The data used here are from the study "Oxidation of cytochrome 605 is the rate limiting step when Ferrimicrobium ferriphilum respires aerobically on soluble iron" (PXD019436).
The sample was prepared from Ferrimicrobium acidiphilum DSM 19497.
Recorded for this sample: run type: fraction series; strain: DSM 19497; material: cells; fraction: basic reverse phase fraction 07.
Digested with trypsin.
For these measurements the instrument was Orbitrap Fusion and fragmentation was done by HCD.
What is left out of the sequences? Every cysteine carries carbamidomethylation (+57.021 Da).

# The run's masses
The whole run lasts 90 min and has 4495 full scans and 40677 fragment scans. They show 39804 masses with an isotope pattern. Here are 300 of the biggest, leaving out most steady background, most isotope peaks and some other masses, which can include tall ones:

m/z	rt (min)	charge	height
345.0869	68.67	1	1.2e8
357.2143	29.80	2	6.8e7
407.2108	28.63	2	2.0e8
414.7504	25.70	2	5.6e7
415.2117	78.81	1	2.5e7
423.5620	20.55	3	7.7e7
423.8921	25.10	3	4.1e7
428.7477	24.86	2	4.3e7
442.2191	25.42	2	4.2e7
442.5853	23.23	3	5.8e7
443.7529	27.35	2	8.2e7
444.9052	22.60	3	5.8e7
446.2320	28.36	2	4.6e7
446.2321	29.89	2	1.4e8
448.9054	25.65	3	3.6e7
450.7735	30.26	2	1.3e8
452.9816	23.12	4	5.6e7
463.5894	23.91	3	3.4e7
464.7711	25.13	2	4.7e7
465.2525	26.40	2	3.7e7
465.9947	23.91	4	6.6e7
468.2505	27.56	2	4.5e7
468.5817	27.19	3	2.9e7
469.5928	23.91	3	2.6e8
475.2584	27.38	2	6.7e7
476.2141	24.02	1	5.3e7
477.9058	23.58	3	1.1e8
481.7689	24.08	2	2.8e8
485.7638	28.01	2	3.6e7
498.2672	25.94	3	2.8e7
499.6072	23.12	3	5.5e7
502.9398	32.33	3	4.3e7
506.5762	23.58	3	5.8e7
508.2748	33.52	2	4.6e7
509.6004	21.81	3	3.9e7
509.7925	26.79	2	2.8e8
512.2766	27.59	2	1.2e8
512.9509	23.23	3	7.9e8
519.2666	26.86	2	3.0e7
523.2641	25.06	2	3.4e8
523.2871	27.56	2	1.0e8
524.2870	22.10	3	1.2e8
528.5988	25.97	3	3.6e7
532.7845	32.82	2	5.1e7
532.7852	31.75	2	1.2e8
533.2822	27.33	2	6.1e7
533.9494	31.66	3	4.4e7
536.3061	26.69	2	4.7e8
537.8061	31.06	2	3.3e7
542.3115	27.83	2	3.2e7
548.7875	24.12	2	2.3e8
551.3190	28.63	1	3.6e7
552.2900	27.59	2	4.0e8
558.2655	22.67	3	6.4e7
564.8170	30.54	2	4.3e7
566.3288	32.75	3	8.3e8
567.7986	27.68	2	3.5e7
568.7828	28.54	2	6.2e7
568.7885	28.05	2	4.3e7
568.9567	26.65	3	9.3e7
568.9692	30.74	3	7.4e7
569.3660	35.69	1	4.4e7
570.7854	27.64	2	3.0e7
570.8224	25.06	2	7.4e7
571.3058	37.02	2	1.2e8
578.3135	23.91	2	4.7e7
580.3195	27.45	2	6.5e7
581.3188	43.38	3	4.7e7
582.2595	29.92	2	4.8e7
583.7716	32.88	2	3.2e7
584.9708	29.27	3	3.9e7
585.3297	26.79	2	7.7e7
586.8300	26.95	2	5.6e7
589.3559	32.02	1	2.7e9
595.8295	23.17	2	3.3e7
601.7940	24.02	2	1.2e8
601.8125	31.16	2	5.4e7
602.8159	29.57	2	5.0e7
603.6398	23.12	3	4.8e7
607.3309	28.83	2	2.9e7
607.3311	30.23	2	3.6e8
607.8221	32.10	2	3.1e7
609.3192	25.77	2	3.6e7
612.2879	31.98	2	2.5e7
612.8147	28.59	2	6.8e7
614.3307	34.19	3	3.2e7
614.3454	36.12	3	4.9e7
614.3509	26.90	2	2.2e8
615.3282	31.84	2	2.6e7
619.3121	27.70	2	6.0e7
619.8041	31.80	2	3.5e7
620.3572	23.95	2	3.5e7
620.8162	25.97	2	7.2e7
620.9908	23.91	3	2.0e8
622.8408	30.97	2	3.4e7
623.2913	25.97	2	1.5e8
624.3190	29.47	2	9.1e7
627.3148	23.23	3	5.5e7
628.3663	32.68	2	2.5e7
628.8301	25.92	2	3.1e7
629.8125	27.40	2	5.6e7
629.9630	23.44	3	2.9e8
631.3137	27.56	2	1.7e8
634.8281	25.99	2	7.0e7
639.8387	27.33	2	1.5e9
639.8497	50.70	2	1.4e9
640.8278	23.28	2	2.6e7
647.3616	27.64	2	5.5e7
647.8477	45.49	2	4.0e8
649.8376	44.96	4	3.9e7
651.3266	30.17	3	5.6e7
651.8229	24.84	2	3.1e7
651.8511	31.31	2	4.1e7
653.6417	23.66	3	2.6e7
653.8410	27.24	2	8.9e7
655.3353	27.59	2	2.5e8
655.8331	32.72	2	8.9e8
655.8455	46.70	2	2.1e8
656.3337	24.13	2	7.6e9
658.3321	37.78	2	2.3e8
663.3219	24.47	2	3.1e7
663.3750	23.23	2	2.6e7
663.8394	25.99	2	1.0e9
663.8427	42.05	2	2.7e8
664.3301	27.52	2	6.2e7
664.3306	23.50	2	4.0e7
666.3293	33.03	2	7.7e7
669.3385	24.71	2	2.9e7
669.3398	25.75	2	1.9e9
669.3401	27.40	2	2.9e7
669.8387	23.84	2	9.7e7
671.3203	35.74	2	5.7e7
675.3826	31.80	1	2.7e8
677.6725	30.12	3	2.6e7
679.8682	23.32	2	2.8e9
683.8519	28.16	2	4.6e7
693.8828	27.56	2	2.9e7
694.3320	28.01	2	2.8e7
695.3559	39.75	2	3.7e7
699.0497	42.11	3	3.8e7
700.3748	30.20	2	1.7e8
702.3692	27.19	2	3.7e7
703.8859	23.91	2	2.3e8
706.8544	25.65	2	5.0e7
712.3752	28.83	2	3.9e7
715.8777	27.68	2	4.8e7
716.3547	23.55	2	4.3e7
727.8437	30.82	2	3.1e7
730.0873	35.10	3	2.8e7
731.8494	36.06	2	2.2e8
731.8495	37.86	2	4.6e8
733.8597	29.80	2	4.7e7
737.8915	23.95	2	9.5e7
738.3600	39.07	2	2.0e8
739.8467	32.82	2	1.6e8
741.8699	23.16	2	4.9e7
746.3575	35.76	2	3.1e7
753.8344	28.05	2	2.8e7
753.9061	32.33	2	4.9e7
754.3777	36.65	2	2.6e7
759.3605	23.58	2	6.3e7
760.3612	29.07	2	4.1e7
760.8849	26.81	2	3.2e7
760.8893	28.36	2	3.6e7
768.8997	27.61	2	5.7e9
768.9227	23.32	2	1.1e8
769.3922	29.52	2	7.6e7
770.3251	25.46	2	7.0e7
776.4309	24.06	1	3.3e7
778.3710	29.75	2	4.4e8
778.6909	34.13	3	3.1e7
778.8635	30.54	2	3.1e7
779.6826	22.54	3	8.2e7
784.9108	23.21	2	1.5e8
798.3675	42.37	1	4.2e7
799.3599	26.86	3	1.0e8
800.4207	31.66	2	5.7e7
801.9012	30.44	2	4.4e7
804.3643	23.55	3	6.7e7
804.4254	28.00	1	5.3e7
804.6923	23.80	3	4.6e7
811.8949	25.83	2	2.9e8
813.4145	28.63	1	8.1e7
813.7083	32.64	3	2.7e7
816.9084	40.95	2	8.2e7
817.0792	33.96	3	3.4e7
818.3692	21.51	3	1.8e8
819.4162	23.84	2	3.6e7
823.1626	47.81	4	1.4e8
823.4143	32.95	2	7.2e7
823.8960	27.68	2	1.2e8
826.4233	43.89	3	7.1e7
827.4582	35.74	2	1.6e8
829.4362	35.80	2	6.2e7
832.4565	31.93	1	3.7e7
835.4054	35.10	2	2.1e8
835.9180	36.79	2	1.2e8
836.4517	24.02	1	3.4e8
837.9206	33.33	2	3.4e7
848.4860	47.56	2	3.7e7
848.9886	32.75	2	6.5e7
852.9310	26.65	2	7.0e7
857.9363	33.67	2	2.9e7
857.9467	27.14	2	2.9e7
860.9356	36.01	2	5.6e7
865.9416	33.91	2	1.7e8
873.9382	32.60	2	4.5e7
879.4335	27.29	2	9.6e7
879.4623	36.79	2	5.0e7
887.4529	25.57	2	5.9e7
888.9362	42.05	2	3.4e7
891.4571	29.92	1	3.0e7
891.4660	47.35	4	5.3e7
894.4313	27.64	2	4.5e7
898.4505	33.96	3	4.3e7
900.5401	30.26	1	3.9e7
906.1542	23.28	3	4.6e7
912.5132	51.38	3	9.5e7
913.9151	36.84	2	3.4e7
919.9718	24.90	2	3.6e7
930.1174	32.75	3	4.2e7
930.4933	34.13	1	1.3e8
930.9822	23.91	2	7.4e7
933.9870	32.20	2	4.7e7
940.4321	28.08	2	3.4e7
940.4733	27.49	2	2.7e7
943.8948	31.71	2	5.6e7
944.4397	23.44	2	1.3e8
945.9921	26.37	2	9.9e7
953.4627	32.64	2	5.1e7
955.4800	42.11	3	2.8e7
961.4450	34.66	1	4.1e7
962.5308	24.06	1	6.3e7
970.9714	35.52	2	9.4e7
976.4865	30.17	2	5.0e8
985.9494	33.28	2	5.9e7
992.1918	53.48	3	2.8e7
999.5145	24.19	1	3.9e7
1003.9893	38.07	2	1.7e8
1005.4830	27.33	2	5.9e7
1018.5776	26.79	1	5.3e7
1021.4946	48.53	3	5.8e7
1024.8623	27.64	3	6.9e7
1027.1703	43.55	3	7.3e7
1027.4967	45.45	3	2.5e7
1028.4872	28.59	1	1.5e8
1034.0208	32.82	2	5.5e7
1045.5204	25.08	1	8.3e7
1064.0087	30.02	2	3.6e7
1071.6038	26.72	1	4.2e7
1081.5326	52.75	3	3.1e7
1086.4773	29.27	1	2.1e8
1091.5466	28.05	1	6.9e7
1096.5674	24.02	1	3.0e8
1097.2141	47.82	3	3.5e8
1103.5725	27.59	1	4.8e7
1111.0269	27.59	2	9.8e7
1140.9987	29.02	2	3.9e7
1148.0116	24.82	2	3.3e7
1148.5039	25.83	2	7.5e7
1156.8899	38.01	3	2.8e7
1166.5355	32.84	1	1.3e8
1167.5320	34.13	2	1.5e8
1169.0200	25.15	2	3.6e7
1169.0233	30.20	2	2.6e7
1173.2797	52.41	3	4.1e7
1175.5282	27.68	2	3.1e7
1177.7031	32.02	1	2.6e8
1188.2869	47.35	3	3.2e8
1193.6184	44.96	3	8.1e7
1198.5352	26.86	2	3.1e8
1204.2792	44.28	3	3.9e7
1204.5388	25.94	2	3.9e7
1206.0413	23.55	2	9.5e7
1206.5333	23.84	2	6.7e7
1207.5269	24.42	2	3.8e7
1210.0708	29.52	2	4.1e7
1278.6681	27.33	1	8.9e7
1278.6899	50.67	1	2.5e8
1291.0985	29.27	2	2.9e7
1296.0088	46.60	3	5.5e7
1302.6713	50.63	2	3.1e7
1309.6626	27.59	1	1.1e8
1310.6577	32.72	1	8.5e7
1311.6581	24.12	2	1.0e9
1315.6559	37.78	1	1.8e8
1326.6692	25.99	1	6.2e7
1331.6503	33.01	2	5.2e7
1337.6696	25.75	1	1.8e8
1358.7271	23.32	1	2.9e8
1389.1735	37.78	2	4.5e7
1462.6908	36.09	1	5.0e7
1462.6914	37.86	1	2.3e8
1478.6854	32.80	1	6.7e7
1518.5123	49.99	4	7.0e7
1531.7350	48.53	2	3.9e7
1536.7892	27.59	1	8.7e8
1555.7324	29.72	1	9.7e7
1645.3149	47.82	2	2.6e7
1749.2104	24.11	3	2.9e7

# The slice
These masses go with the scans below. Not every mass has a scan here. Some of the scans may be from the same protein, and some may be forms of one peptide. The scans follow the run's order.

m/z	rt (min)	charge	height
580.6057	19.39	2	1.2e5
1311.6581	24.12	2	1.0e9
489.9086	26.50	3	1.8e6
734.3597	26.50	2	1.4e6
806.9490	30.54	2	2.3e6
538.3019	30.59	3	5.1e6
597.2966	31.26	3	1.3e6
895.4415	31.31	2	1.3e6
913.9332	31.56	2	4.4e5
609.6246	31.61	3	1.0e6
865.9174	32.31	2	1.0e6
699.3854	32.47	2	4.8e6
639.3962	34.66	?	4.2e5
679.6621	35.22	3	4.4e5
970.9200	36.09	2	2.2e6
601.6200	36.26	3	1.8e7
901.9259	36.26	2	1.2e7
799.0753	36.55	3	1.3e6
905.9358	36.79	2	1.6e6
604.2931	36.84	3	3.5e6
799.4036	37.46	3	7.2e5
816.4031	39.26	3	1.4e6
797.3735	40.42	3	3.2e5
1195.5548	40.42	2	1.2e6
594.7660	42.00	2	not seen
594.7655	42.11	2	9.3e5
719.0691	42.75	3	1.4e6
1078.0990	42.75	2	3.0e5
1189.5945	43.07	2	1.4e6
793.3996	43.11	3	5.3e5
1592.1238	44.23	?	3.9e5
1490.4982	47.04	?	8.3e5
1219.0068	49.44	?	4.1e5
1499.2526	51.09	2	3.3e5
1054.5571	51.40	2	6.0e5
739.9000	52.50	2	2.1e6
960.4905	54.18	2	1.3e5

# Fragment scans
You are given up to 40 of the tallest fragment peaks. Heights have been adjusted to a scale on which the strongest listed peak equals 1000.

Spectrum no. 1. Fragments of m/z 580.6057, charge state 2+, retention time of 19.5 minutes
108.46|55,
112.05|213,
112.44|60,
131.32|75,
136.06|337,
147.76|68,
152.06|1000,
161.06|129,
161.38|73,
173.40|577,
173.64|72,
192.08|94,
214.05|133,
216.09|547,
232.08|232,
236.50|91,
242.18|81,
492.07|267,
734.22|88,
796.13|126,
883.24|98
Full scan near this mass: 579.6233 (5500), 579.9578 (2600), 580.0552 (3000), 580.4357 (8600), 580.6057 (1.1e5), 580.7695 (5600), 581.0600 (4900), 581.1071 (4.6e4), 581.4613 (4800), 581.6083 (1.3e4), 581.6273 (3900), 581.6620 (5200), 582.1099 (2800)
Assignment: no peptide assigned

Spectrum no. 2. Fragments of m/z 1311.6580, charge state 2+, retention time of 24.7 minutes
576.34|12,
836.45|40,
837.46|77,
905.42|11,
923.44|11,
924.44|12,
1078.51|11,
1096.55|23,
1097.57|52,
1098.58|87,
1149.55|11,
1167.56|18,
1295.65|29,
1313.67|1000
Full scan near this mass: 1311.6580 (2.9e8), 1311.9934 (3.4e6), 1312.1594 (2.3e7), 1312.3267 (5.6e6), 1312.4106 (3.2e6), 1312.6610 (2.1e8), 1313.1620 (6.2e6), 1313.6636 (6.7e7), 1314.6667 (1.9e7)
Assignment: no peptide assigned

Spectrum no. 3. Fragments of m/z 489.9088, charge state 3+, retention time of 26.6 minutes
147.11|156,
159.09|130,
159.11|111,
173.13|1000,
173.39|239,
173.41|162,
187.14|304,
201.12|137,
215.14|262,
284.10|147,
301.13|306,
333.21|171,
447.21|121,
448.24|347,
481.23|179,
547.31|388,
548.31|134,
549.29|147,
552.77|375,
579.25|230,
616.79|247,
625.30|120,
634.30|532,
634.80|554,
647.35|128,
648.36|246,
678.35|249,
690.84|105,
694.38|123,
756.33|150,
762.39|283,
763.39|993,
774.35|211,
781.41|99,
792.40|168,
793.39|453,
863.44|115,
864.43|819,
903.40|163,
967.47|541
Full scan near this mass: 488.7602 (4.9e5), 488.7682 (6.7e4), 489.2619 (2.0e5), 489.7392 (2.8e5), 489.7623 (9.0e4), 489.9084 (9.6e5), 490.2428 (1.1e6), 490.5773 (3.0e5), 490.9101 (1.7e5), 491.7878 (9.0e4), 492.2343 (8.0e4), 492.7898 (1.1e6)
Assignment: SIYHGQ(+0.98)SFVDSVK
Conf.: 98%
From: NAD-specific glutamate dehydrogenase (gdhB, A0A0D8FYP6)
Marked peaks: 147.11: y1, 173.13: a2, 201.12: b2, 301.13: internal YH, 333.21: y3, 447.21: y8-NH3++, 448.24: y4, 547.31: y5, 552.77: y10++, 625.30: y11-H2O++, 634.30: y11++, 634.80: y11++ 13C, 690.84: y12++, 694.38: y6, 756.33: b7-H2O, 763.39: y7-H2O, 774.35: b7, 781.41: y7, 903.40: b8-H2O, 967.47: y9

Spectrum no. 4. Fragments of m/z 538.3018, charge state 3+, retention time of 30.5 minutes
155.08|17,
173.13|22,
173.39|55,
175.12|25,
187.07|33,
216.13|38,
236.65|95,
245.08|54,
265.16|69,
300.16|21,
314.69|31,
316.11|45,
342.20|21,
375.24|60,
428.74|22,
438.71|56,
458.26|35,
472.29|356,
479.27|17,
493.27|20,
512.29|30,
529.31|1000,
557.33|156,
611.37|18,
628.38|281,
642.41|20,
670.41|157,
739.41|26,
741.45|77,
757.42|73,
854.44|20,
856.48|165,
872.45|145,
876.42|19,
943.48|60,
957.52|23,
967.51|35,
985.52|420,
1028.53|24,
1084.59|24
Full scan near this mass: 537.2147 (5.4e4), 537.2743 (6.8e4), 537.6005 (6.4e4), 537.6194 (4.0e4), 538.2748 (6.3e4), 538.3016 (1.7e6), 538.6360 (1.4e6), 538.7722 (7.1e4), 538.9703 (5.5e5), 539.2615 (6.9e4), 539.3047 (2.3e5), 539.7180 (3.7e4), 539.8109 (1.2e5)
Assignment: SKIQ(+0.98)VIADEVGPSLR
Conf.: 98%
From: Single-stranded DNA-binding protein (ssb, A0A0D8FW67)
Marked peaks: 155.08: internal GP, 175.12: y1, 187.07: internal AD, 216.13: b2, 236.65: y4++, 245.08: internal DE, 265.16: y5++, 300.16: internal IAD, 314.69: y6++, 316.11: internal ADE, 342.20: internal IQ(+0.98)V, 375.24: y3, 428.74: b8++, 458.26: b4, 472.29: y4, 493.27: b9++, 512.29: y5-NH3, 529.31: y5, 557.33: b5, 628.38: y6, 670.41: b6, 739.41: y7-H2O, 741.45: b7, 757.42: y7, 854.44: y8-H2O, 856.48: b8, 872.45: y8, 943.48: y9, 957.52: a9, 967.51: b9-H2O, 985.52: b9, 1084.59: b10

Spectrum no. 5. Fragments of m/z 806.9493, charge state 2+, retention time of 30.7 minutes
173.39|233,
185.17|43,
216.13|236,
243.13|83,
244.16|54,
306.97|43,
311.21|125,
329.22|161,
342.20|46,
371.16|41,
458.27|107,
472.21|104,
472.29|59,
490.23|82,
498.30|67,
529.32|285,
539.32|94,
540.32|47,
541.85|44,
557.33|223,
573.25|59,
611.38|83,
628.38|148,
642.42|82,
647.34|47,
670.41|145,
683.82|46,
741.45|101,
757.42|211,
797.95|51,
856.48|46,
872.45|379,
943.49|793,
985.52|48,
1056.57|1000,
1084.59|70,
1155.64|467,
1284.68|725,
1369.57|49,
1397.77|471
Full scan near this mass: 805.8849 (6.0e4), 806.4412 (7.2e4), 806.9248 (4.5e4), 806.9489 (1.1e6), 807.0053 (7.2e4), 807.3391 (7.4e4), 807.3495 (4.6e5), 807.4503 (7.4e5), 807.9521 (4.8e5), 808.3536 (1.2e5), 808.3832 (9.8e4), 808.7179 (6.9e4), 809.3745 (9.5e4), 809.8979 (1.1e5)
Same neutral mass as scan 4, in a different charge state and at about the same time. Recurring here: that scan's b9, b10, y4, y5, y6, y7, y8 and y9.
Assignment: SKIQ(+0.98)VIADEVGPSLR
Conf.: 99%
From: Single-stranded DNA-binding protein (ssb, A0A0D8FW67)
Marked peaks: 216.13: b2, 243.13: internal IQ(+0.98), 311.21: b3-H2O, 329.22: b3, 342.20: internal IQ(+0.98)V, 458.27: b4, 472.29: y4, 529.32: y5, 539.32: b5-H2O, 557.33: b5, 628.38: y6, 642.42: a6, 670.41: b6, 741.45: b7, 757.42: y7, 797.95: parent-H2O++, 856.48: b8, 872.45: y8, 943.49: y9, 985.52: b9, 1056.57: y10, 1084.59: b10, 1155.64: y11, 1284.68: y12, 1397.77: y13

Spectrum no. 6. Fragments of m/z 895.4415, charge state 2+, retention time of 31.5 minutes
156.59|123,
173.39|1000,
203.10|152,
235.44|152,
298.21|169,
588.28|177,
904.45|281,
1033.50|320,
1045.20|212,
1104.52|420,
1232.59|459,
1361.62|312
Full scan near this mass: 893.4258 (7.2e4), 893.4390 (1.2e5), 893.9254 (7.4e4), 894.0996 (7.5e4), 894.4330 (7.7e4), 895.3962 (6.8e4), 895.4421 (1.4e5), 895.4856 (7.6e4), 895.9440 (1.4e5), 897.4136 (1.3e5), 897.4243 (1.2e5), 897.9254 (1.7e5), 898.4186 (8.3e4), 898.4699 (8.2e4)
Assignment: IALMEGAAEAQATAEGTR
Conf.: 90%
From: UDP-N-acetylmuramoyl-tripeptide--D-alanyl-D-alanine ligase (murF, A0A0D8FU40)
Marked peaks: 298.21: b3, 588.28: y12++, 904.45: y9, 1033.50: y10, 1104.52: y11, 1232.59: y13, 1361.62: y14

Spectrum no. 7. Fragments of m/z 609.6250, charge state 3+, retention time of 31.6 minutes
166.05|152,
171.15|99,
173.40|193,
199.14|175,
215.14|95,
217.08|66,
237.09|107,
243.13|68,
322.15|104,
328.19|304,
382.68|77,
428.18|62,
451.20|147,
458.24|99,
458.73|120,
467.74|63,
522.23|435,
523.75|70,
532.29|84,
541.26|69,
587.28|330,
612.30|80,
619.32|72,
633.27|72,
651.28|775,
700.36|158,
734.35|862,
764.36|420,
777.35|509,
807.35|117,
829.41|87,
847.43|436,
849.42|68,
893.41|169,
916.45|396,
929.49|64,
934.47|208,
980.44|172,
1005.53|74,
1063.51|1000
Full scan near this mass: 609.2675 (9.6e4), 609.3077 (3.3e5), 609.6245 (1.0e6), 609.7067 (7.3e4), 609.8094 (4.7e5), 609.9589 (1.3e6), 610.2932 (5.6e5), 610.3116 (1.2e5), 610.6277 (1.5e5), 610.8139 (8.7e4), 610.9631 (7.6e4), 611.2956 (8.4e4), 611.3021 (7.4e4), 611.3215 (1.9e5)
Assignment: RFEVSDLSEIEAEM(+15.99)R
Conf.: 99%
From: Threonine--tRNA ligase (thrZ, A0A0D8FXE8)
Marked peaks: 215.14: internal EI-CO, 217.08: internal SE, 243.13: internal EI, 322.15: y2, 382.68: y6++, 451.20: y3, 458.24: y4-CH4SO, 458.73: b8-H2O++, 467.74: b8++, 522.23: y4, 532.29: b4, 587.28: y5-CH4SO, 619.32: b5, 633.27: y5-H2O, 651.28: y5, 700.36: y6-CH4SO, 734.35: b6, 764.36: y6, 829.41: y7-CH4SO, 847.43: b7, 893.41: y7, 916.45: b8-H2O, 934.47: b8, 980.44: y8, 1063.51: b9

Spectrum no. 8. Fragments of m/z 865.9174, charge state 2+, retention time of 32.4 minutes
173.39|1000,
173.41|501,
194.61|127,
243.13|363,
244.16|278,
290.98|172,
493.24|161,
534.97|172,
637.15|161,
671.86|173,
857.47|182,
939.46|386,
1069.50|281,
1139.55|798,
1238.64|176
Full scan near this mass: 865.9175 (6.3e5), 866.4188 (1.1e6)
Assignment: IEYSVAEGEGAFYAPK
Conf.: 90%
From: Threonine--tRNA ligase (thrZ, A0A0D8FXE8)
Marked peaks: 243.13: b2, 244.16: y2, 939.46: y9, 1139.55: y11

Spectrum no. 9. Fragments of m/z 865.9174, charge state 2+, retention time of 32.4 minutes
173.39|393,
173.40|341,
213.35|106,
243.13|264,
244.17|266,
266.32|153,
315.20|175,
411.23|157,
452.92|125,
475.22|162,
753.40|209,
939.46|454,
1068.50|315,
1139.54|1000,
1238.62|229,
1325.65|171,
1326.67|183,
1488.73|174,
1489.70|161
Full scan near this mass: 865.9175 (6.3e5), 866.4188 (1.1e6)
The same precursor as scan 8 and at about the same time. The peaks in common include that scan's b2, y2, y9 and y11.
Assignment: IEYSVAEGEGAFYAPK
Conf.: 99%
From: Threonine--tRNA ligase (thrZ, A0A0D8FXE8)
Marked peaks: 243.13: b2, 244.17: y2, 315.20: y3, 475.22: b4-H2O, 753.40: y7, 939.46: y9, 1068.50: y10, 1139.54: y11, 1238.62: y12, 1325.65: y13, 1488.73: y14

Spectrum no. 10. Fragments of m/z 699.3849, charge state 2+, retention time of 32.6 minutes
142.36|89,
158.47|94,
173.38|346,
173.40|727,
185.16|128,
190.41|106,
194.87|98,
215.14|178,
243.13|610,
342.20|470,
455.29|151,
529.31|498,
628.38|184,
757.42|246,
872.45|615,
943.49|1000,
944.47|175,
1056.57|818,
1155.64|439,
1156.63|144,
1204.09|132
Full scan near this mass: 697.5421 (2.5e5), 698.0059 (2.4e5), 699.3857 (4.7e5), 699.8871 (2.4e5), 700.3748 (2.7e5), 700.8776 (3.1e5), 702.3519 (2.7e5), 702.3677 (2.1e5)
Relative to scan 4, the neutral mass is about 215.13 Da lighter. Shared peaks include that scan's y5, y6, y7, y8 and y9. Shifted by that mass: scan 4's b4 to 243.13 (b2 here), b5 to 342.20 (b3 here), b6 to 455.29 (b4 here).
Assignment: IQ(+0.98)VIADEVGPSLR
Conf.: 95%
From: Single-stranded DNA-binding protein (ssb, A0A0D8FW67)
Marked peaks: 215.14: a2, 243.13: b2, 342.20: b3, 455.29: b4, 529.31: y5, 628.38: y6, 757.42: y7, 872.45: y8, 943.49: y9, 1056.57: y10, 1155.64: y11

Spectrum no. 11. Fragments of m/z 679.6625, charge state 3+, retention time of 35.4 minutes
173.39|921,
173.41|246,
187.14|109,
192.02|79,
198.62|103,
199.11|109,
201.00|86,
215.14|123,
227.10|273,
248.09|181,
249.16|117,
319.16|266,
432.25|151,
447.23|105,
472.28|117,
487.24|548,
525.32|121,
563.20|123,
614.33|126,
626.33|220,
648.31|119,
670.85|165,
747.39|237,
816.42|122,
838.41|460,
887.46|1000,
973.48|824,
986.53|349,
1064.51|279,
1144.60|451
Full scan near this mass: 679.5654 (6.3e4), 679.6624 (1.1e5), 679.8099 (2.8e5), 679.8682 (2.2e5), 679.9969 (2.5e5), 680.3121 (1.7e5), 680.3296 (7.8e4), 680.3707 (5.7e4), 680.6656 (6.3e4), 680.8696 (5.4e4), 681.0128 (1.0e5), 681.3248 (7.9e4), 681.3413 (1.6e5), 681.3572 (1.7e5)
Assignment: HIFLDPDPEPEVSWQ(+0.98)AR
Conf.: 85%
From: NAD-specific glutamate dehydrogenase (gdhB, A0A0D8FYP6)
Marked peaks: 487.24: y8++, 626.33: b5, 648.31: y5, 838.41: b7, 973.48: y8, 1064.51: b9

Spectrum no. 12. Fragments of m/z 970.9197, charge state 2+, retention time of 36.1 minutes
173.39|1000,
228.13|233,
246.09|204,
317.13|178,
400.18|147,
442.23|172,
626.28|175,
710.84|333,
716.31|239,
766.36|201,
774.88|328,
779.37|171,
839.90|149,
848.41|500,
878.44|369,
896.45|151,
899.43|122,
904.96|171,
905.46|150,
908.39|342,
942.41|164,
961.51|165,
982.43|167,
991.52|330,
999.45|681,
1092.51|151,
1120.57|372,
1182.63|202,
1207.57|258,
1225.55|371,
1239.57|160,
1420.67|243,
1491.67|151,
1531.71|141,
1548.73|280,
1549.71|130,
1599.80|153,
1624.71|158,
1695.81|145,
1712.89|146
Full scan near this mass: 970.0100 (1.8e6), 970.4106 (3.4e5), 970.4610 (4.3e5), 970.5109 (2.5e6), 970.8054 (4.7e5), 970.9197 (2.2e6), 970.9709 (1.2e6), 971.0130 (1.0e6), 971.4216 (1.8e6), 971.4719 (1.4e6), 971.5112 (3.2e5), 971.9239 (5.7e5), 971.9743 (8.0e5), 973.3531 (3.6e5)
Assignment: NMAPSNTPEPSIGSFNYD
Conf.: 80%
From: Single-stranded DNA-binding protein (ssb, A0A0D8FW67), if the peptide is right
Marked peaks: 246.09: b2, 317.13: b3, 400.18: internal PSNT, 442.23: internal PSIGS, 626.28: internal PSNTPE, 716.31: b7, 942.41: b9, 982.43: y9-NH3, 999.45: y9, 1225.55: y11, 1239.57: b12, 1624.71: y15

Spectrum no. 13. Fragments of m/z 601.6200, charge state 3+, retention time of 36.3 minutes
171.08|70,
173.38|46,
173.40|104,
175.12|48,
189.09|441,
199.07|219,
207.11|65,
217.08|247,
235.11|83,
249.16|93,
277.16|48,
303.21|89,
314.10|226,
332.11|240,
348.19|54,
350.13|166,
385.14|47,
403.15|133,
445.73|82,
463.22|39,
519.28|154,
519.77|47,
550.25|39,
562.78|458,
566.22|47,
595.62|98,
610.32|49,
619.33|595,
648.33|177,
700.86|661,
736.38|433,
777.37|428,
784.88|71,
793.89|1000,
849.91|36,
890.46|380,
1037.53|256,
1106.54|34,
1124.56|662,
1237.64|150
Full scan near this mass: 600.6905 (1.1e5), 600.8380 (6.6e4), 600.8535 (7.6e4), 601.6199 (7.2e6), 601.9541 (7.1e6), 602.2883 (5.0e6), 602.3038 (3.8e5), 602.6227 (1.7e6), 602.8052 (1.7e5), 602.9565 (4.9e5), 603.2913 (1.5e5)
Assignment: DTDAYLSFLEESEKR
Conf.: 99%
From: Threonine--tRNA ligase (thrZ, A0A0D8FXE8)
Marked peaks: 175.12: y1, 189.09: a2, 199.07: b2-H2O, 207.11: internal AY-CO, 217.08: b2, 235.11: internal AY, 249.16: internal YL-CO, 277.16: internal YL, 303.21: y2, 314.10: b3-H2O, 332.11: b3, 348.19: internal AYL, 350.13: internal DAY, 385.14: b4-H2O, 403.15: b4, 445.73: y7++, 463.22: internal DAYL, 562.78: y9++, 595.62: parent-H2O+++, 610.32: y10-H2O++, 619.33: y10++, 648.33: y5, 700.86: y11++, 736.38: y12++, 777.37: y6, 784.88: y13-H2O++, 793.89: y13++, 890.46: y7, 1037.53: y8, 1106.54: y9-H2O, 1124.56: y9, 1237.64: y10

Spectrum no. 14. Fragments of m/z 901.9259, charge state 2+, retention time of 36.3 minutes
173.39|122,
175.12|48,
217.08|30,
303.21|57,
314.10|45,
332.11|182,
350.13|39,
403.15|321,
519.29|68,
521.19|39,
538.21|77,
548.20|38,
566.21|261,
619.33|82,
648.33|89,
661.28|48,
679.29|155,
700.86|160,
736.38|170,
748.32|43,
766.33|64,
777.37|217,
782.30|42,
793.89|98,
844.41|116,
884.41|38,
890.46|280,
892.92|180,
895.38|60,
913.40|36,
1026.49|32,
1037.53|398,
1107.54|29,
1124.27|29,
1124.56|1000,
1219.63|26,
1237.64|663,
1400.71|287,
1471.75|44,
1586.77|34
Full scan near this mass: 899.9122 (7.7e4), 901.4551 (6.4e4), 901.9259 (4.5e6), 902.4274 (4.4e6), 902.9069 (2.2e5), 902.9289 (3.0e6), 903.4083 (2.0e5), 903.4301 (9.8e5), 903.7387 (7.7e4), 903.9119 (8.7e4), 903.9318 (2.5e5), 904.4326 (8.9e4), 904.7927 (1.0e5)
The same neutral mass as scan 13, in a different charge state and at about the same time. Recurring here: scan 13's y7, y8, y9, y10, y10++, y11++, y12++ and y13++.
Assignment: DTDAYLSFLEESEKR
Conf.: 99%
From: Threonine--tRNA ligase (thrZ, A0A0D8FXE8)
Marked peaks: 175.12: y1, 217.08: b2, 303.21: y2, 314.10: b3-H2O, 332.11: b3, 350.13: internal DAY, 403.15: b4, 519.29: y4, 538.21: a5, 548.20: b5-H2O, 566.21: b5, 619.33: y10++, 648.33: y5, 661.28: b6-H2O, 679.29: b6, 700.86: y11++, 736.38: y12++, 748.32: b7-H2O, 766.33: b7, 777.37: y6, 793.89: y13++, 844.41: y14++, 890.46: y7, 892.92: parent-H2O++, 895.38: b8-H2O, 913.40: b8, 1037.53: y8, 1107.54: y9-NH3, 1124.56: y9, 1219.63: y10-H2O, 1237.64: y10, 1400.71: y11, 1471.75: y12, 1586.77: y13

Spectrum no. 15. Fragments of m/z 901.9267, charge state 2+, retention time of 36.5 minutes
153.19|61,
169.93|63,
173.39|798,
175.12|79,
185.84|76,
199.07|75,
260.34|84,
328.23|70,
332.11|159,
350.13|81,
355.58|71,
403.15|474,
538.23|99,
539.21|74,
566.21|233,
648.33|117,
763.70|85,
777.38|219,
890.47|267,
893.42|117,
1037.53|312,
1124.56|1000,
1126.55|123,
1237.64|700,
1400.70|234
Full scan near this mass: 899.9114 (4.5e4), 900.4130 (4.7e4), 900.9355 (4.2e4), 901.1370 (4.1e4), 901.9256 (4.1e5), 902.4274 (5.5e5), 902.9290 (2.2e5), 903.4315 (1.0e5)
Same neutral mass as scan 13, in a different charge state and at about the same time. The peaks in common include scan 13's b4, y1, y5, y6, y7, y8, y9 and y10.
Assignment: DTDAYLSFLEESEKR
Conf.: 99%
From: Threonine--tRNA ligase (thrZ, A0A0D8FXE8)
Marked peaks: 175.12: y1, 199.07: b2-H2O, 332.11: b3, 403.15: b4, 566.21: b5, 648.33: y5, 777.38: y6, 890.47: y7, 893.42: parent-NH3++, 1037.53: y8, 1124.56: y9, 1237.64: y10, 1400.70: y11

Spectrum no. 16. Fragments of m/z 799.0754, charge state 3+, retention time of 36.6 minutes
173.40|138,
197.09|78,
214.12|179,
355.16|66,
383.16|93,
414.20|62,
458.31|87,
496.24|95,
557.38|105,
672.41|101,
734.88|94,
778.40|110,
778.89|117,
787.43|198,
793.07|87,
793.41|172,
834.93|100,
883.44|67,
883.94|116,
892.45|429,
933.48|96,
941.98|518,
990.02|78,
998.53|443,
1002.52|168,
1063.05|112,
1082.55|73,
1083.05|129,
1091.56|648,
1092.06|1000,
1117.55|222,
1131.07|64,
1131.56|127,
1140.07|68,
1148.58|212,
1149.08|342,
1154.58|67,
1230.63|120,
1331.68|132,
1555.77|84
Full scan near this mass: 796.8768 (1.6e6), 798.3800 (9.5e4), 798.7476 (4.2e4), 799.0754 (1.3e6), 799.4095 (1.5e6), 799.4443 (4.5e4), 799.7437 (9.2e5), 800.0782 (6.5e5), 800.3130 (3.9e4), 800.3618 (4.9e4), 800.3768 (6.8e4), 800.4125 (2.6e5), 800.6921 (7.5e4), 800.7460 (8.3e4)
Assignment: VNGELVDISHTLDSQDDVALVR
Conf.: 99%
From: Threonine--tRNA ligase (thrZ, A0A0D8FXE8)
Marked peaks: 197.09: b2-NH3, 214.12: b2, 383.16: b4-NH3, 414.20: internal NGEL, 458.31: y4, 496.24: b5-NH3, 557.38: y5, 672.41: y6, 734.88: y13++, 778.40: y14++, 778.89: y14++ 13C, 793.07: parent-H2O+++, 793.41: parent-H2O+++ 13C, 834.93: y15++, 883.44: y16-H2O++, 883.94: y16-NH3++, 892.45: y16++, 941.98: y17++, 990.02: y18-NH3++, 998.53: y18++, 1002.52: y9, 1063.05: y19++, 1082.55: y20-H2O++, 1083.05: y20-NH3++, 1091.56: y20++, 1092.06: y20++ 13C, 1117.55: y10, 1140.07: y21-NH3++, 1148.58: y21++, 1149.08: y21++ 13C, 1230.63: y11, 1331.68: y12, 1555.77: y14

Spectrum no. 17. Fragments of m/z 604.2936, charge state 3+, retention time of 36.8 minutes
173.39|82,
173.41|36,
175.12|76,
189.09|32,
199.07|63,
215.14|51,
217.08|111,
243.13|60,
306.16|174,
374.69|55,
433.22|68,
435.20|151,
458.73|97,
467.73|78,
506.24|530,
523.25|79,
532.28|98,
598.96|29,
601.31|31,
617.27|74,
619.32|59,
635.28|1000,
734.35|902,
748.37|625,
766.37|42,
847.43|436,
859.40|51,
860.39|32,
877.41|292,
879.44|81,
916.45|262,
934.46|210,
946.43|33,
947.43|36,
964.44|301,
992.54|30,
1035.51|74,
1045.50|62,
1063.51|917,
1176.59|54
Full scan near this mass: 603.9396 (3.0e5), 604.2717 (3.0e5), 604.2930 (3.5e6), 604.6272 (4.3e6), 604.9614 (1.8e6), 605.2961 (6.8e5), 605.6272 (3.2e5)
Relative to scan 7, the neutral mass is about 15.99 Da lighter. The peaks in common include scan 7's b4, b5, b6, b7, b8, b8++ and b9. Shifted by that mass: scan 7's y2 to 306.16, y3 to 435.20, y4 to 506.24, y5 to 635.28, y6 to 748.37.
Assignment: RFEVSDLSEIEAEMR
Conf.: 99%
From: Threonine--tRNA ligase (thrZ, A0A0D8FXE8)
Marked peaks: 175.12: y1, 189.09: internal SE-CO, 199.07: internal SE-H2O, 215.14: internal EI-CO, 217.08: internal SE, 243.13: internal EI, 306.16: y2, 374.69: y6++, 433.22: b3, 435.20: y3, 458.73: b8-H2O++, 467.73: b8++, 506.24: y4, 523.25: b9-H2O++, 532.28: b4, 601.31: b5-H2O, 617.27: y5-H2O, 619.32: b5, 635.28: y5, 734.35: b6, 748.37: y6, 847.43: b7, 859.40: y7-H2O, 877.41: y7, 916.45: b8-H2O, 934.46: b8, 946.43: y8-H2O, 947.43: y8-H2O 13C, 964.44: y8, 1035.51: a9, 1045.50: b9-H2O, 1063.51: b9, 1176.59: b10

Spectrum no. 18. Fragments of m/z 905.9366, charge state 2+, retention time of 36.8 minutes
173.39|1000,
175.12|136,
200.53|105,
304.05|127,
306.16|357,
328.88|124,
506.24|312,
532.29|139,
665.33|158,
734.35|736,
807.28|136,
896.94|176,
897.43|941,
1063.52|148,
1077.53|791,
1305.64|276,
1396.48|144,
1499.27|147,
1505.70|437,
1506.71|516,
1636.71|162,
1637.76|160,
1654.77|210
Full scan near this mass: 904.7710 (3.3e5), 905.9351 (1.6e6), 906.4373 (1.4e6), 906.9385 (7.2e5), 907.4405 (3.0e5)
Same neutral mass as scan 17, at another charge and at about the same time. Recurring here: scan 17's b4, b6, y1, y2 and y4.
Assignment: RFEVSDLSEIEAEMR
Conf.: 99%
From: Threonine--tRNA ligase (thrZ, A0A0D8FXE8)
Marked peaks: 175.12: y1, 306.16: y2, 506.24: y4, 532.29: b4, 734.35: b6, 896.94: parent-H2O++, 897.43: parent-NH3++, 1077.53: y9, 1305.64: b11, 1505.70: b13, 1506.71: b13 13C, 1637.76: y14-NH3, 1654.77: y14

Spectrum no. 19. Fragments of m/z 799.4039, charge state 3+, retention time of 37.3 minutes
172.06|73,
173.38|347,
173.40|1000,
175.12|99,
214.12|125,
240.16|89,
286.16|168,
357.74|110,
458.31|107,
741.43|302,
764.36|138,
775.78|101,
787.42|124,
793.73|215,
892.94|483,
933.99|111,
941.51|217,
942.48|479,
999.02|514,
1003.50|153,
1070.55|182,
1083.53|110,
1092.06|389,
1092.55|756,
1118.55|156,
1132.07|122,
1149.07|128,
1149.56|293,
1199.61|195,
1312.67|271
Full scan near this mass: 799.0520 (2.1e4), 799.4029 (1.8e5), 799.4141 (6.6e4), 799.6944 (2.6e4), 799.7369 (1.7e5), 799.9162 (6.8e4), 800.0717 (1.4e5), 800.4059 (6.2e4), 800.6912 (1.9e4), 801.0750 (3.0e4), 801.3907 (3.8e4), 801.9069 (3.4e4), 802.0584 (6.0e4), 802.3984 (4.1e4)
Against scan 16, this peptide measures about 0.99 Da heavier. The peaks in common include scan 16's b2 and y4. Shifted by that mass, divided by the ion's charge: that scan's y9 to 1003.50, y10 to 1118.55, y16++ to 892.94, y17++ to 942.48, y18++ to 999.02.
Assignment: VNGELVDISHTLDSQ(+0.98)DDVALVR
Conf.: 85%
From: Threonine--tRNA ligase (thrZ, A0A0D8FXE8)
Marked peaks: 175.12: y1, 214.12: b2, 458.31: y4, 787.42: y7, 793.73: parent-NH3+++, 892.94: y16++, 942.48: y17++, 999.02: y18++, 1003.50: y9, 1083.53: y20-NH3++, 1092.06: y20++, 1118.55: y10, 1149.07: y21++, 1149.56: y21++ 13C

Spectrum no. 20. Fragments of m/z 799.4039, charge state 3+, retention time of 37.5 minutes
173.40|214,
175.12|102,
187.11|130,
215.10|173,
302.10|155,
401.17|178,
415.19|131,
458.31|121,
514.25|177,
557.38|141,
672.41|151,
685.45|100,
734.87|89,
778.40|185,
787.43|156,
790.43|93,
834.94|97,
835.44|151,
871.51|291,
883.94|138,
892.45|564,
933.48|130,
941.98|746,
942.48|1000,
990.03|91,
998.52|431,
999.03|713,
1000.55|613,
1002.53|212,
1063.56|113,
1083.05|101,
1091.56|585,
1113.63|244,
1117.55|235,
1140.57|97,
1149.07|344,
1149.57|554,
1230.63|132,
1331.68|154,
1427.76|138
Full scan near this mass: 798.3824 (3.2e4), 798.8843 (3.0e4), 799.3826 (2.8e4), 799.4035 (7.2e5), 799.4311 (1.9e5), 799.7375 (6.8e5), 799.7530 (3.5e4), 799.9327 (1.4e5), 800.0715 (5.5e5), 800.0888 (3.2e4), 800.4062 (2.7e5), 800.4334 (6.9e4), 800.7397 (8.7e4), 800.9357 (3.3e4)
The same precursor as scan 19 and at about the same time. A modification may sit on another residue here, which would move the fragments between the two sites. Recurring here: that scan's y1, y4, y7 and y21++.
Assignment: VN(+0.98)GELVDISHTLDSQDDVALVR
Conf.: 99%
From: Threonine--tRNA ligase (thrZ, A0A0D8FXE8)
Marked peaks: 175.12: y1, 187.11: a2, 215.10: b2, 302.10: internal N(+0.98)GE, 401.17: b4, 415.19: internal N(+0.98)GEL, 458.31: y4, 514.25: b5, 557.38: y5, 672.41: y6, 734.87: y13++, 778.40: y14++, 787.43: y7, 834.94: y15++, 835.44: y15++ 13C, 883.94: y16-NH3++, 892.45: y16++, 941.98: y17++, 942.48: y17++ 13C, 998.52: y18++, 999.03: y18++ 13C, 1002.53: y9, 1083.05: y20-NH3++, 1091.56: y20++, 1117.55: y10, 1140.57: y21-NH3++, 1149.07: y21++, 1149.57: y21++ 13C, 1230.63: y11, 1331.68: y12

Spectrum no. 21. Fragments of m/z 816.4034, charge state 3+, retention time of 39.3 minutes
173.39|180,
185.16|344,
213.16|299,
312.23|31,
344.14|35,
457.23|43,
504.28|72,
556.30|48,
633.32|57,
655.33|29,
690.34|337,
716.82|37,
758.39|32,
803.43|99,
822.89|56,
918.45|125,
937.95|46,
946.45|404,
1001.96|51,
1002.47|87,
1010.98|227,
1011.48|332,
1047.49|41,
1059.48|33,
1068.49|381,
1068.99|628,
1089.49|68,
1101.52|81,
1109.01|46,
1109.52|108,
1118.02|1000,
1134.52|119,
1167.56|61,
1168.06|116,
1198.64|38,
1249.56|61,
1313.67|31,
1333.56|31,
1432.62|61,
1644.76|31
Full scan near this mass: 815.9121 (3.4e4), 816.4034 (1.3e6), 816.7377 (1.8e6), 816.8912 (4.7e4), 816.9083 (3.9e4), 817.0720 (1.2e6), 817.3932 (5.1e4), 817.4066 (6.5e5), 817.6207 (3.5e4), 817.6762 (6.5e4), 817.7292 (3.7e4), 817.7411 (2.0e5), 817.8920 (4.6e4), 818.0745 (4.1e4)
Assignment: LVVDEPERLFDSEDLGELTN(+0.98)R
Conf.: 95%
From: NAD-specific glutamate dehydrogenase (gdhB, A0A0D8FYP6)
Marked peaks: 185.16: a2, 213.16: b2, 312.23: b3, 344.14: internal VDE, 504.28: y4, 556.30: b5, 633.32: y5, 690.34: y6, 758.39: internal PERLFD, 803.43: y7, 822.89: b14++, 918.45: y8, 937.95: y16-NH3++, 946.45: y16++, 1001.96: y17-H2O++, 1002.47: y17-NH3++, 1010.98: y17++, 1011.48: y17++ 13C, 1047.49: y9, 1059.48: y18-H2O++, 1068.49: y18++, 1068.99: y18++ 13C, 1109.01: y19-H2O++, 1109.52: y19-NH3++, 1118.02: y19++, 1134.52: y10, 1167.56: y20++, 1168.06: y20++ 13C, 1198.64: b10, 1249.56: y11, 1313.67: b11, 1644.76: b14

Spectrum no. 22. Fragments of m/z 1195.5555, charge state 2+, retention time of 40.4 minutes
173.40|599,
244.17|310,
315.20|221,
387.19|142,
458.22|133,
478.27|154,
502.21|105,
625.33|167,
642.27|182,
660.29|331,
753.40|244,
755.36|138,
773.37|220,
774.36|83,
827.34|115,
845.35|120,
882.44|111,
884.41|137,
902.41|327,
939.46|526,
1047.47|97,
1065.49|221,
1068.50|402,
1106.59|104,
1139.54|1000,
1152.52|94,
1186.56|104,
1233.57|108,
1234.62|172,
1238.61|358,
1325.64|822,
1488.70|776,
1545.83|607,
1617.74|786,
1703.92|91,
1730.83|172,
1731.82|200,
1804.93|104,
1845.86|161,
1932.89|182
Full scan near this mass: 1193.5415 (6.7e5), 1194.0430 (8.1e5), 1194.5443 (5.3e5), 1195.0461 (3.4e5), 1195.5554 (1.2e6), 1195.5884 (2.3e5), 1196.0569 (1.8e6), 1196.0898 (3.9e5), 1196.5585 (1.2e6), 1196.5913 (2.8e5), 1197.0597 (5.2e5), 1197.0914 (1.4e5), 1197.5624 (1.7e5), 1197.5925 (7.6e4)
Relative to scan 8, this peptide measures about 659.28 Da heavier. Recurring here: that scan's y2, y9 and y11. Shifted by that mass: scan 8's b2 to 902.41 (b9 here).
Assignment: SALDASDIEYSVAEGEGAFYAPK
Conf.: 99%
From: Threonine--tRNA ligase (thrZ, A0A0D8FXE8)
Marked peaks: 244.17: y2, 315.20: y3, 387.19: b4, 458.22: b5, 478.27: y4, 625.33: y5, 642.27: b7-H2O, 660.29: b7, 753.40: y7, 755.36: b8-H2O, 773.37: b8, 882.44: y8, 884.41: b9-H2O, 902.41: b9, 939.46: y9, 1047.47: b10-H2O, 1065.49: b10, 1068.50: y10, 1139.54: y11, 1152.52: b11, 1186.56: parent-H2O++, 1233.57: b12-H2O, 1238.61: y12, 1325.64: y13, 1488.70: y14, 1617.74: y15, 1730.83: y16, 1731.82: y16 13C, 1845.86: y17, 1932.89: y18

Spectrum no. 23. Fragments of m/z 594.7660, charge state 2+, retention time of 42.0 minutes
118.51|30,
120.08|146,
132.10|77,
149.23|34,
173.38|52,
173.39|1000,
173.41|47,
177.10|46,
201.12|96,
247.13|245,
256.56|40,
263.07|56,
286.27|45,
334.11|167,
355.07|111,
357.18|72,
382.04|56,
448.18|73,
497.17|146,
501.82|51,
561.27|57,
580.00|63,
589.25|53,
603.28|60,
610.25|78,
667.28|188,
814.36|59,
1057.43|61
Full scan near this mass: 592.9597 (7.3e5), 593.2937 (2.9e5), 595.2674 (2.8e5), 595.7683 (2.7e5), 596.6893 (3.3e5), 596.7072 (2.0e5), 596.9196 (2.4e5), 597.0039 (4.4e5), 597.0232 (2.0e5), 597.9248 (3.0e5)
Assignment: M(+15.99)DAYLGFQDL
Conf.: 99%
From: NAD-specific glutamate dehydrogenase (gdhB, A0A0D8FYP6)
Marked peaks: 120.08: immonium F, 132.10: y1, 247.13: y2, 263.07: b2, 334.11: b3, 357.18: y3-H2O, 448.18: internal GFQD, 497.17: b4, 561.27: y5-H2O, 603.28: b6-CH4SO, 610.25: b5, 667.28: b6, 814.36: b7, 1057.43: b9

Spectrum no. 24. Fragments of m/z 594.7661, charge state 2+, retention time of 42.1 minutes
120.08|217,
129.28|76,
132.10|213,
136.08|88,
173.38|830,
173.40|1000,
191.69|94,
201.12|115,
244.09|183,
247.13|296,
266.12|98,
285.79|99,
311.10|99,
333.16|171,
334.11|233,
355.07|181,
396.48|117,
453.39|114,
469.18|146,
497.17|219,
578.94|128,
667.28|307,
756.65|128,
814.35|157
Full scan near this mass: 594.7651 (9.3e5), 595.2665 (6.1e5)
Same precursor as scan 23 and at about the same time. Recurring here: that scan's b3, b4, b6, b7, y1 and y2.
Assignment: M(+15.99)DAYLGFQDL
Conf.: 99%
From: NAD-specific glutamate dehydrogenase (gdhB, A0A0D8FYP6)
Marked peaks: 120.08: immonium F, 132.10: y1, 136.08: immonium Y, 247.13: y2, 333.16: internal GFQ, 334.11: b3, 469.18: a4, 497.17: b4, 667.28: b6, 814.35: b7

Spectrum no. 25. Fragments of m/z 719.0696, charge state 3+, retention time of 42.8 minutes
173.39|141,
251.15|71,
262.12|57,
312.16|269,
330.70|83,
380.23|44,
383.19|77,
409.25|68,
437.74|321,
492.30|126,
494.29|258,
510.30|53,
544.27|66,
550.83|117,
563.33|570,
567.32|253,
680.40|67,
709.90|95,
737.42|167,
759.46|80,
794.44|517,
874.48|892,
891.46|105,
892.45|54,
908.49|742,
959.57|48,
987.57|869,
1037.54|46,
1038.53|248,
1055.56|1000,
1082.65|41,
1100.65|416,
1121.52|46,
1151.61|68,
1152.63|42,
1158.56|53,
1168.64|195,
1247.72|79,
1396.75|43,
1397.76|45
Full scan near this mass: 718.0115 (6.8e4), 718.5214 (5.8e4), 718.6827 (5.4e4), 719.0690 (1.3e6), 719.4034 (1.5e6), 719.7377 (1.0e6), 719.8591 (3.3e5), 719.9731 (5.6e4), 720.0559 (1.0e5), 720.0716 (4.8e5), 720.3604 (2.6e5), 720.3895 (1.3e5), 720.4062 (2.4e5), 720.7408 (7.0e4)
Assignment: HILQAPVDLLFNGGIGTYVK
Conf.: 99%
From: NAD-specific glutamate dehydrogenase (gdhB, A0A0D8FYP6)
Marked peaks: 251.15: b2, 262.12: internal FN, 312.16: internal PVD, 330.70: b6++, 380.23: b7++, 383.19: internal APVD, 409.25: y3, 437.74: b8++, 492.30: b4, 494.29: b9++, 510.30: y4, 550.83: b10++, 563.33: b5, 567.32: y5, 680.40: y6, 709.90: b13++, 737.42: y7, 759.46: b7, 794.44: y8, 874.48: b8, 891.46: y9-NH3, 908.49: y9, 959.57: a9, 987.57: b9, 1037.54: y10-H2O, 1038.53: y10-NH3, 1055.56: y10, 1100.65: b10, 1151.61: y11-NH3, 1168.64: y11, 1247.72: b11, 1396.75: y13, 1397.76: y13 13C

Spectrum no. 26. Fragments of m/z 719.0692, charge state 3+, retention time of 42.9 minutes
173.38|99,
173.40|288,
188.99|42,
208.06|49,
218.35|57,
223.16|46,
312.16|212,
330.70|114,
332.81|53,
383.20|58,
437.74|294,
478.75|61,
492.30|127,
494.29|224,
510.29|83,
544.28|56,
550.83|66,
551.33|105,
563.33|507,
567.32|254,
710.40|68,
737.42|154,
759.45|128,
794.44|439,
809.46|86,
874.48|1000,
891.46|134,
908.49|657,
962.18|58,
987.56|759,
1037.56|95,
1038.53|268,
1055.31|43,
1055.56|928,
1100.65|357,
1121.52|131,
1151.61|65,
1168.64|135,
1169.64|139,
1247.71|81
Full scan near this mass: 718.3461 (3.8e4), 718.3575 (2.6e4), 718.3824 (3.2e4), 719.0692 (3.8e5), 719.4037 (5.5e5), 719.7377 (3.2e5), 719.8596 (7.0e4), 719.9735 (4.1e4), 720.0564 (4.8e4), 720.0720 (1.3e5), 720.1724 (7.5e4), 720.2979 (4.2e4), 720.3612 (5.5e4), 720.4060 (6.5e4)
Same precursor as scan 25 and at about the same time. Recurring here: scan 25's b11, y4, y5, y7, y8, y9, y10 and y11.
Assignment: HILQAPVDLLFNGGIGTYVK
Conf.: 99%
From: NAD-specific glutamate dehydrogenase (gdhB, A0A0D8FYP6)
Marked peaks: 312.16: internal PVD, 330.70: b6++, 383.20: internal APVD, 437.74: b8++, 492.30: b4, 494.29: b9++, 510.29: y4, 550.83: b10++, 563.33: b5, 567.32: y5, 737.42: y7, 759.45: b7, 794.44: y8, 874.48: b8, 891.46: y9-NH3, 908.49: y9, 987.56: b9, 1038.53: y10-NH3, 1055.56: y10, 1100.65: b10, 1151.61: y11-NH3, 1168.64: y11, 1169.64: y11 13C, 1247.71: b11

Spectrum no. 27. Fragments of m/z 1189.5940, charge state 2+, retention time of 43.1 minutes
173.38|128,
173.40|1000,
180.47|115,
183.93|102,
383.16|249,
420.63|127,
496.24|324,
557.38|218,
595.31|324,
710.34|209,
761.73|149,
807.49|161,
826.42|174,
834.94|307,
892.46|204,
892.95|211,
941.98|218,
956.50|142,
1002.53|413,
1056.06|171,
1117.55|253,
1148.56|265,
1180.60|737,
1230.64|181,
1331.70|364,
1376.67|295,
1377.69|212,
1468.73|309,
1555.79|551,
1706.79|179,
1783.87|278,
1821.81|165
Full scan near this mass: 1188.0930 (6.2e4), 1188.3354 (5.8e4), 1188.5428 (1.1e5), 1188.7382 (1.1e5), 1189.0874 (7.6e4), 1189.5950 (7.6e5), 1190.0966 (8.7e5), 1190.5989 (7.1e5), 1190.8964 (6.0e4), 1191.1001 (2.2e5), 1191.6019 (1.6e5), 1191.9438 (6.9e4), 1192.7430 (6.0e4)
Compared with scan 16, the neutral mass is about 17.03 Da lighter. The peaks in common include scan 16's y9, y10, y11, y12, y14, y15++, y16++ and y17++.
Assignment: VN(-17.03)GELVDISHTLDSQDDVALVR
Conf.: 70%
From: Threonine--tRNA ligase (thrZ, A0A0D8FXE8), if the peptide is right
Marked peaks: 383.16: b4, 496.24: b5, 557.38: y5, 595.31: b6, 710.34: b7, 826.42: y15-NH3++, 834.94: y15++, 892.46: y16++, 941.98: y17++, 1002.53: y9, 1117.55: y10, 1148.56: b11, 1180.60: parent-H2O++, 1230.64: y11, 1331.70: y12, 1376.67: b13, 1468.73: y13, 1555.79: y14, 1706.79: b16, 1783.87: y16, 1821.81: b17

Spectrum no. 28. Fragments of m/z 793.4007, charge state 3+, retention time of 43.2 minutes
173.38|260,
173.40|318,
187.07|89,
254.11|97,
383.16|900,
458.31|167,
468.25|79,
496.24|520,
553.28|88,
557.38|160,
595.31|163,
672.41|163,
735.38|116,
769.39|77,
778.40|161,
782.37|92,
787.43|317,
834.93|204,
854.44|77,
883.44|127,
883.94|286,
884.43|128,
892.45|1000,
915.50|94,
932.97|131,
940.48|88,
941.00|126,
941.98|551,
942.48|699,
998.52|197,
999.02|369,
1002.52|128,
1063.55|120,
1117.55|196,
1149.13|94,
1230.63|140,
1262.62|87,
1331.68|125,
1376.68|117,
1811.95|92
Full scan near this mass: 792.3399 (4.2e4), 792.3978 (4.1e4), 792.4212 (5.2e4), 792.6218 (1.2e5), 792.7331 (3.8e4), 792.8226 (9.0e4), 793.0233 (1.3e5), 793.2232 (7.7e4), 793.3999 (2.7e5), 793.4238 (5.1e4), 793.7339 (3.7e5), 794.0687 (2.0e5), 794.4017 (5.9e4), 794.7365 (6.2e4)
Compared with scan 16, the neutral mass is about 17.02 Da lighter. Shared peaks include that scan's y10, y11, y12, y14++, y15++, y16++, y17++ and y18++.
Assignment: VN(-17.03)GELVDISHTLDSQDDVALVR
Conf.: 70%
From: Threonine--tRNA ligase (thrZ, A0A0D8FXE8), if the peptide is right
Marked peaks: 187.07: internal GE, 254.11: b3, 383.16: b4, 458.31: y4, 496.24: b5, 557.38: y5, 595.31: b6, 672.41: y6, 769.39: y14-H2O++, 778.40: y14++, 787.43: y7, 834.93: y15++, 883.44: y16-H2O++, 883.94: y16-NH3++, 892.45: y16++, 915.50: y8, 932.97: y17-H2O++, 941.98: y17++, 942.48: y17++ 13C, 998.52: y18++, 999.02: y18++ 13C, 1002.52: y9, 1117.55: y10, 1230.63: y11, 1331.68: y12, 1376.68: b13

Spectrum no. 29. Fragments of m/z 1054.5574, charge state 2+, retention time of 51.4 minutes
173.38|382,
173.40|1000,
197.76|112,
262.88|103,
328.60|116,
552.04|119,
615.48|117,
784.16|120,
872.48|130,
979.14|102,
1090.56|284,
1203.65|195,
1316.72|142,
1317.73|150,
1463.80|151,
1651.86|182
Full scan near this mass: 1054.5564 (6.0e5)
Assignment: NTQISTFLLSMVALDAVER
Conf.: 90%
From: [acyl-carrier-protein] S-malonyltransferase (baeC, A0A0D8FSJ5)
Marked peaks: 872.48: y8, 1090.56: y10, 1203.65: y11, 1316.72: y12, 1317.73: y12 13C, 1463.80: y13, 1651.86: y15

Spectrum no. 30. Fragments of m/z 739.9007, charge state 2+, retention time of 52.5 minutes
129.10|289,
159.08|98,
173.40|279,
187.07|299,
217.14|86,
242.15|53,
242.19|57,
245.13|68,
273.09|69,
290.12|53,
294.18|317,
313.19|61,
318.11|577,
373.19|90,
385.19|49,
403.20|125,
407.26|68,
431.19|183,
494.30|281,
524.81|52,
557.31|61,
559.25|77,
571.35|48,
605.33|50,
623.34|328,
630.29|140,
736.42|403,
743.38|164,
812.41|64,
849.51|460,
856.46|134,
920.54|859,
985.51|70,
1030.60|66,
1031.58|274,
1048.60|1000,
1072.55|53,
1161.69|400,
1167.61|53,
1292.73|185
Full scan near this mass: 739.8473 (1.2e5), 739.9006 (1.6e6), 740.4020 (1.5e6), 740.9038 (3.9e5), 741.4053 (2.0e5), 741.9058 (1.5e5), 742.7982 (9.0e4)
Assignment: GEMLQALLESLKF
Conf.: 99%
From: NAD-specific glutamate dehydrogenase (gdhB, A0A0D8FYP6)
Marked peaks: 159.08: a2, 187.07: b2, 217.14: internal ML-CO, 242.15: internal LQ, 242.19: internal LK, 245.13: internal ML, 290.12: a3, 294.18: y2, 313.19: internal LQA, 318.11: b3, 373.19: internal MLQ, 403.20: a4, 407.26: y3, 431.19: b4, 494.30: y4, 524.81: y9++, 559.25: b5, 605.33: y5-H2O, 623.34: y5, 630.29: b6, 736.42: y6, 743.38: b7, 849.51: y7, 856.46: b8, 920.54: y8, 985.51: b9, 1030.60: y9-H2O, 1031.58: y9-NH3, 1048.60: y9, 1161.69: y10, 1167.61: b11-H2O, 1292.73: y11

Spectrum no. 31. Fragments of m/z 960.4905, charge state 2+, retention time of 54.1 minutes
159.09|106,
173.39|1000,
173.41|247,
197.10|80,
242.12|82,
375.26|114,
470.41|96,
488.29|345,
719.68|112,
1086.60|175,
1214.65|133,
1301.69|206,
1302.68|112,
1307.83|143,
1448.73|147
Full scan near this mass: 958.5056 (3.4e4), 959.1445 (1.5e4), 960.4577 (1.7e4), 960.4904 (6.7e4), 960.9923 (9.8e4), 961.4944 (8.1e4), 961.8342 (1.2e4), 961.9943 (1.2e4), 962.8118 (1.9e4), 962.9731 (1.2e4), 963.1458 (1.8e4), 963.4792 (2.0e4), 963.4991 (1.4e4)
Assignment: GIWDFSQWDLLAPMIK
Conf.: 90%
From: 4-(Hydroxymethyl)benzenesulfonate dehydrogenase TsaD1 (tsaD1, A0A0D8FVS9)
Marked peaks: 159.09: immonium W, 488.29: y4, 1086.60: y9, 1214.65: y10, 1301.69: y11

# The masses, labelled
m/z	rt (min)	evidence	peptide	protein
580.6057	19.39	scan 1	unknown	-
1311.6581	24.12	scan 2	unknown	-
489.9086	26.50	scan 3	SIYHGQ(+0.98)SFVDSVK	gdhB
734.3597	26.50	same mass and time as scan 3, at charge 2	SIYHGQ(+0.98)SFVDSVK	gdhB
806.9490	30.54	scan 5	SKIQ(+0.98)VIADEVGPSLR	ssb
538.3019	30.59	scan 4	SKIQ(+0.98)VIADEVGPSLR	ssb
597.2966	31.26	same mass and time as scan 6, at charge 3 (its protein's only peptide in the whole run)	IALMEGAAEAQATAEGTR	murF (rests on one peptide)
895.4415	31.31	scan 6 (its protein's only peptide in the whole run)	IALMEGAAEAQATAEGTR	murF (rests on one peptide)
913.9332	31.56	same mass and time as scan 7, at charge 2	RFEVSDLSEIEAEM(+15.99)R	thrZ
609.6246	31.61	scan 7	RFEVSDLSEIEAEM(+15.99)R	thrZ
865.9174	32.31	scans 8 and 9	IEYSVAEGEGAFYAPK	thrZ
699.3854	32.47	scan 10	IQ(+0.98)VIADEVGPSLR	ssb
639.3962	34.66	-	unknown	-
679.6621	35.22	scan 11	HIFLDPDPEPEVSWQ(+0.98)AR	gdhB
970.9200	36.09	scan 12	NMAPSNTPEPSIGSFNYD (uncertain)	ssb, if the peptide is right
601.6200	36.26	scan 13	DTDAYLSFLEESEKR	thrZ
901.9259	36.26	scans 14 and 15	DTDAYLSFLEESEKR	thrZ
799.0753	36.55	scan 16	VNGELVDISHTLDSQDDVALVR	thrZ
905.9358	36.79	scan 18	RFEVSDLSEIEAEMR	thrZ
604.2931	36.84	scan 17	RFEVSDLSEIEAEMR	thrZ
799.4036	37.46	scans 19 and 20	VN(+0.98)GELVDISHTLDSQDDVALVR	thrZ
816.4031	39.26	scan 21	LVVDEPERLFDSEDLGELTN(+0.98)R	gdhB
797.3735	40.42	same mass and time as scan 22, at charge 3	SALDASDIEYSVAEGEGAFYAPK	thrZ
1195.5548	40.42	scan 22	SALDASDIEYSVAEGEGAFYAPK	thrZ
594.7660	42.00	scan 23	M(+15.99)DAYLGFQDL	gdhB
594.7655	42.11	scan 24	M(+15.99)DAYLGFQDL	gdhB
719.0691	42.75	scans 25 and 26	HILQAPVDLLFNGGIGTYVK	gdhB
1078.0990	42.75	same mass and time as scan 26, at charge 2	HILQAPVDLLFNGGIGTYVK	gdhB
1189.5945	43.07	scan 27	VN(-17.03)GELVDISHTLDSQDDVALVR (uncertain)	thrZ, if the peptide is right
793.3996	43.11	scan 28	VN(-17.03)GELVDISHTLDSQDDVALVR (uncertain)	thrZ, if the peptide is right
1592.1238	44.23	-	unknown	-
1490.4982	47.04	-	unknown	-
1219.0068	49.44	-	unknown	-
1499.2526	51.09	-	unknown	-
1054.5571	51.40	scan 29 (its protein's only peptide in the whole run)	NTQISTFLLSMVALDAVER	baeC (rests on one peptide)
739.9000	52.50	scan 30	GEMLQALLESLKF	gdhB
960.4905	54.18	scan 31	GIWDFSQWDLLAPMIK	tsaD1

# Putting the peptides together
- Scans 3, 11, 21, 23, 24, 25, 26 and 30: 6 peptides of NAD-specific glutamate dehydrogenase (gdhB, A0A0D8FYP6). These scans cover residues 985-1001, 1060-1079, 1368-1377, 1387-1407, 1518-1530 and 1543-1555 of its 1555 residues.
- Scans 4, 5 and 10: 2 peptides of Single-stranded DNA-binding protein (ssb, A0A0D8FW67). These scans cover residues 96-110 of its 156 residues. Scan 12 may belong here too.
- Scans 7, 8, 9, 13, 14, 15, 16, 17, 18, 19, 20 and 22: 5 peptides of Threonine--tRNA ligase (thrZ, A0A0D8FXE8). These scans cover residues 35-56, 108-122, 226-240 and 444-466 of its 643 residues. Scans 27 and 28 may belong here too.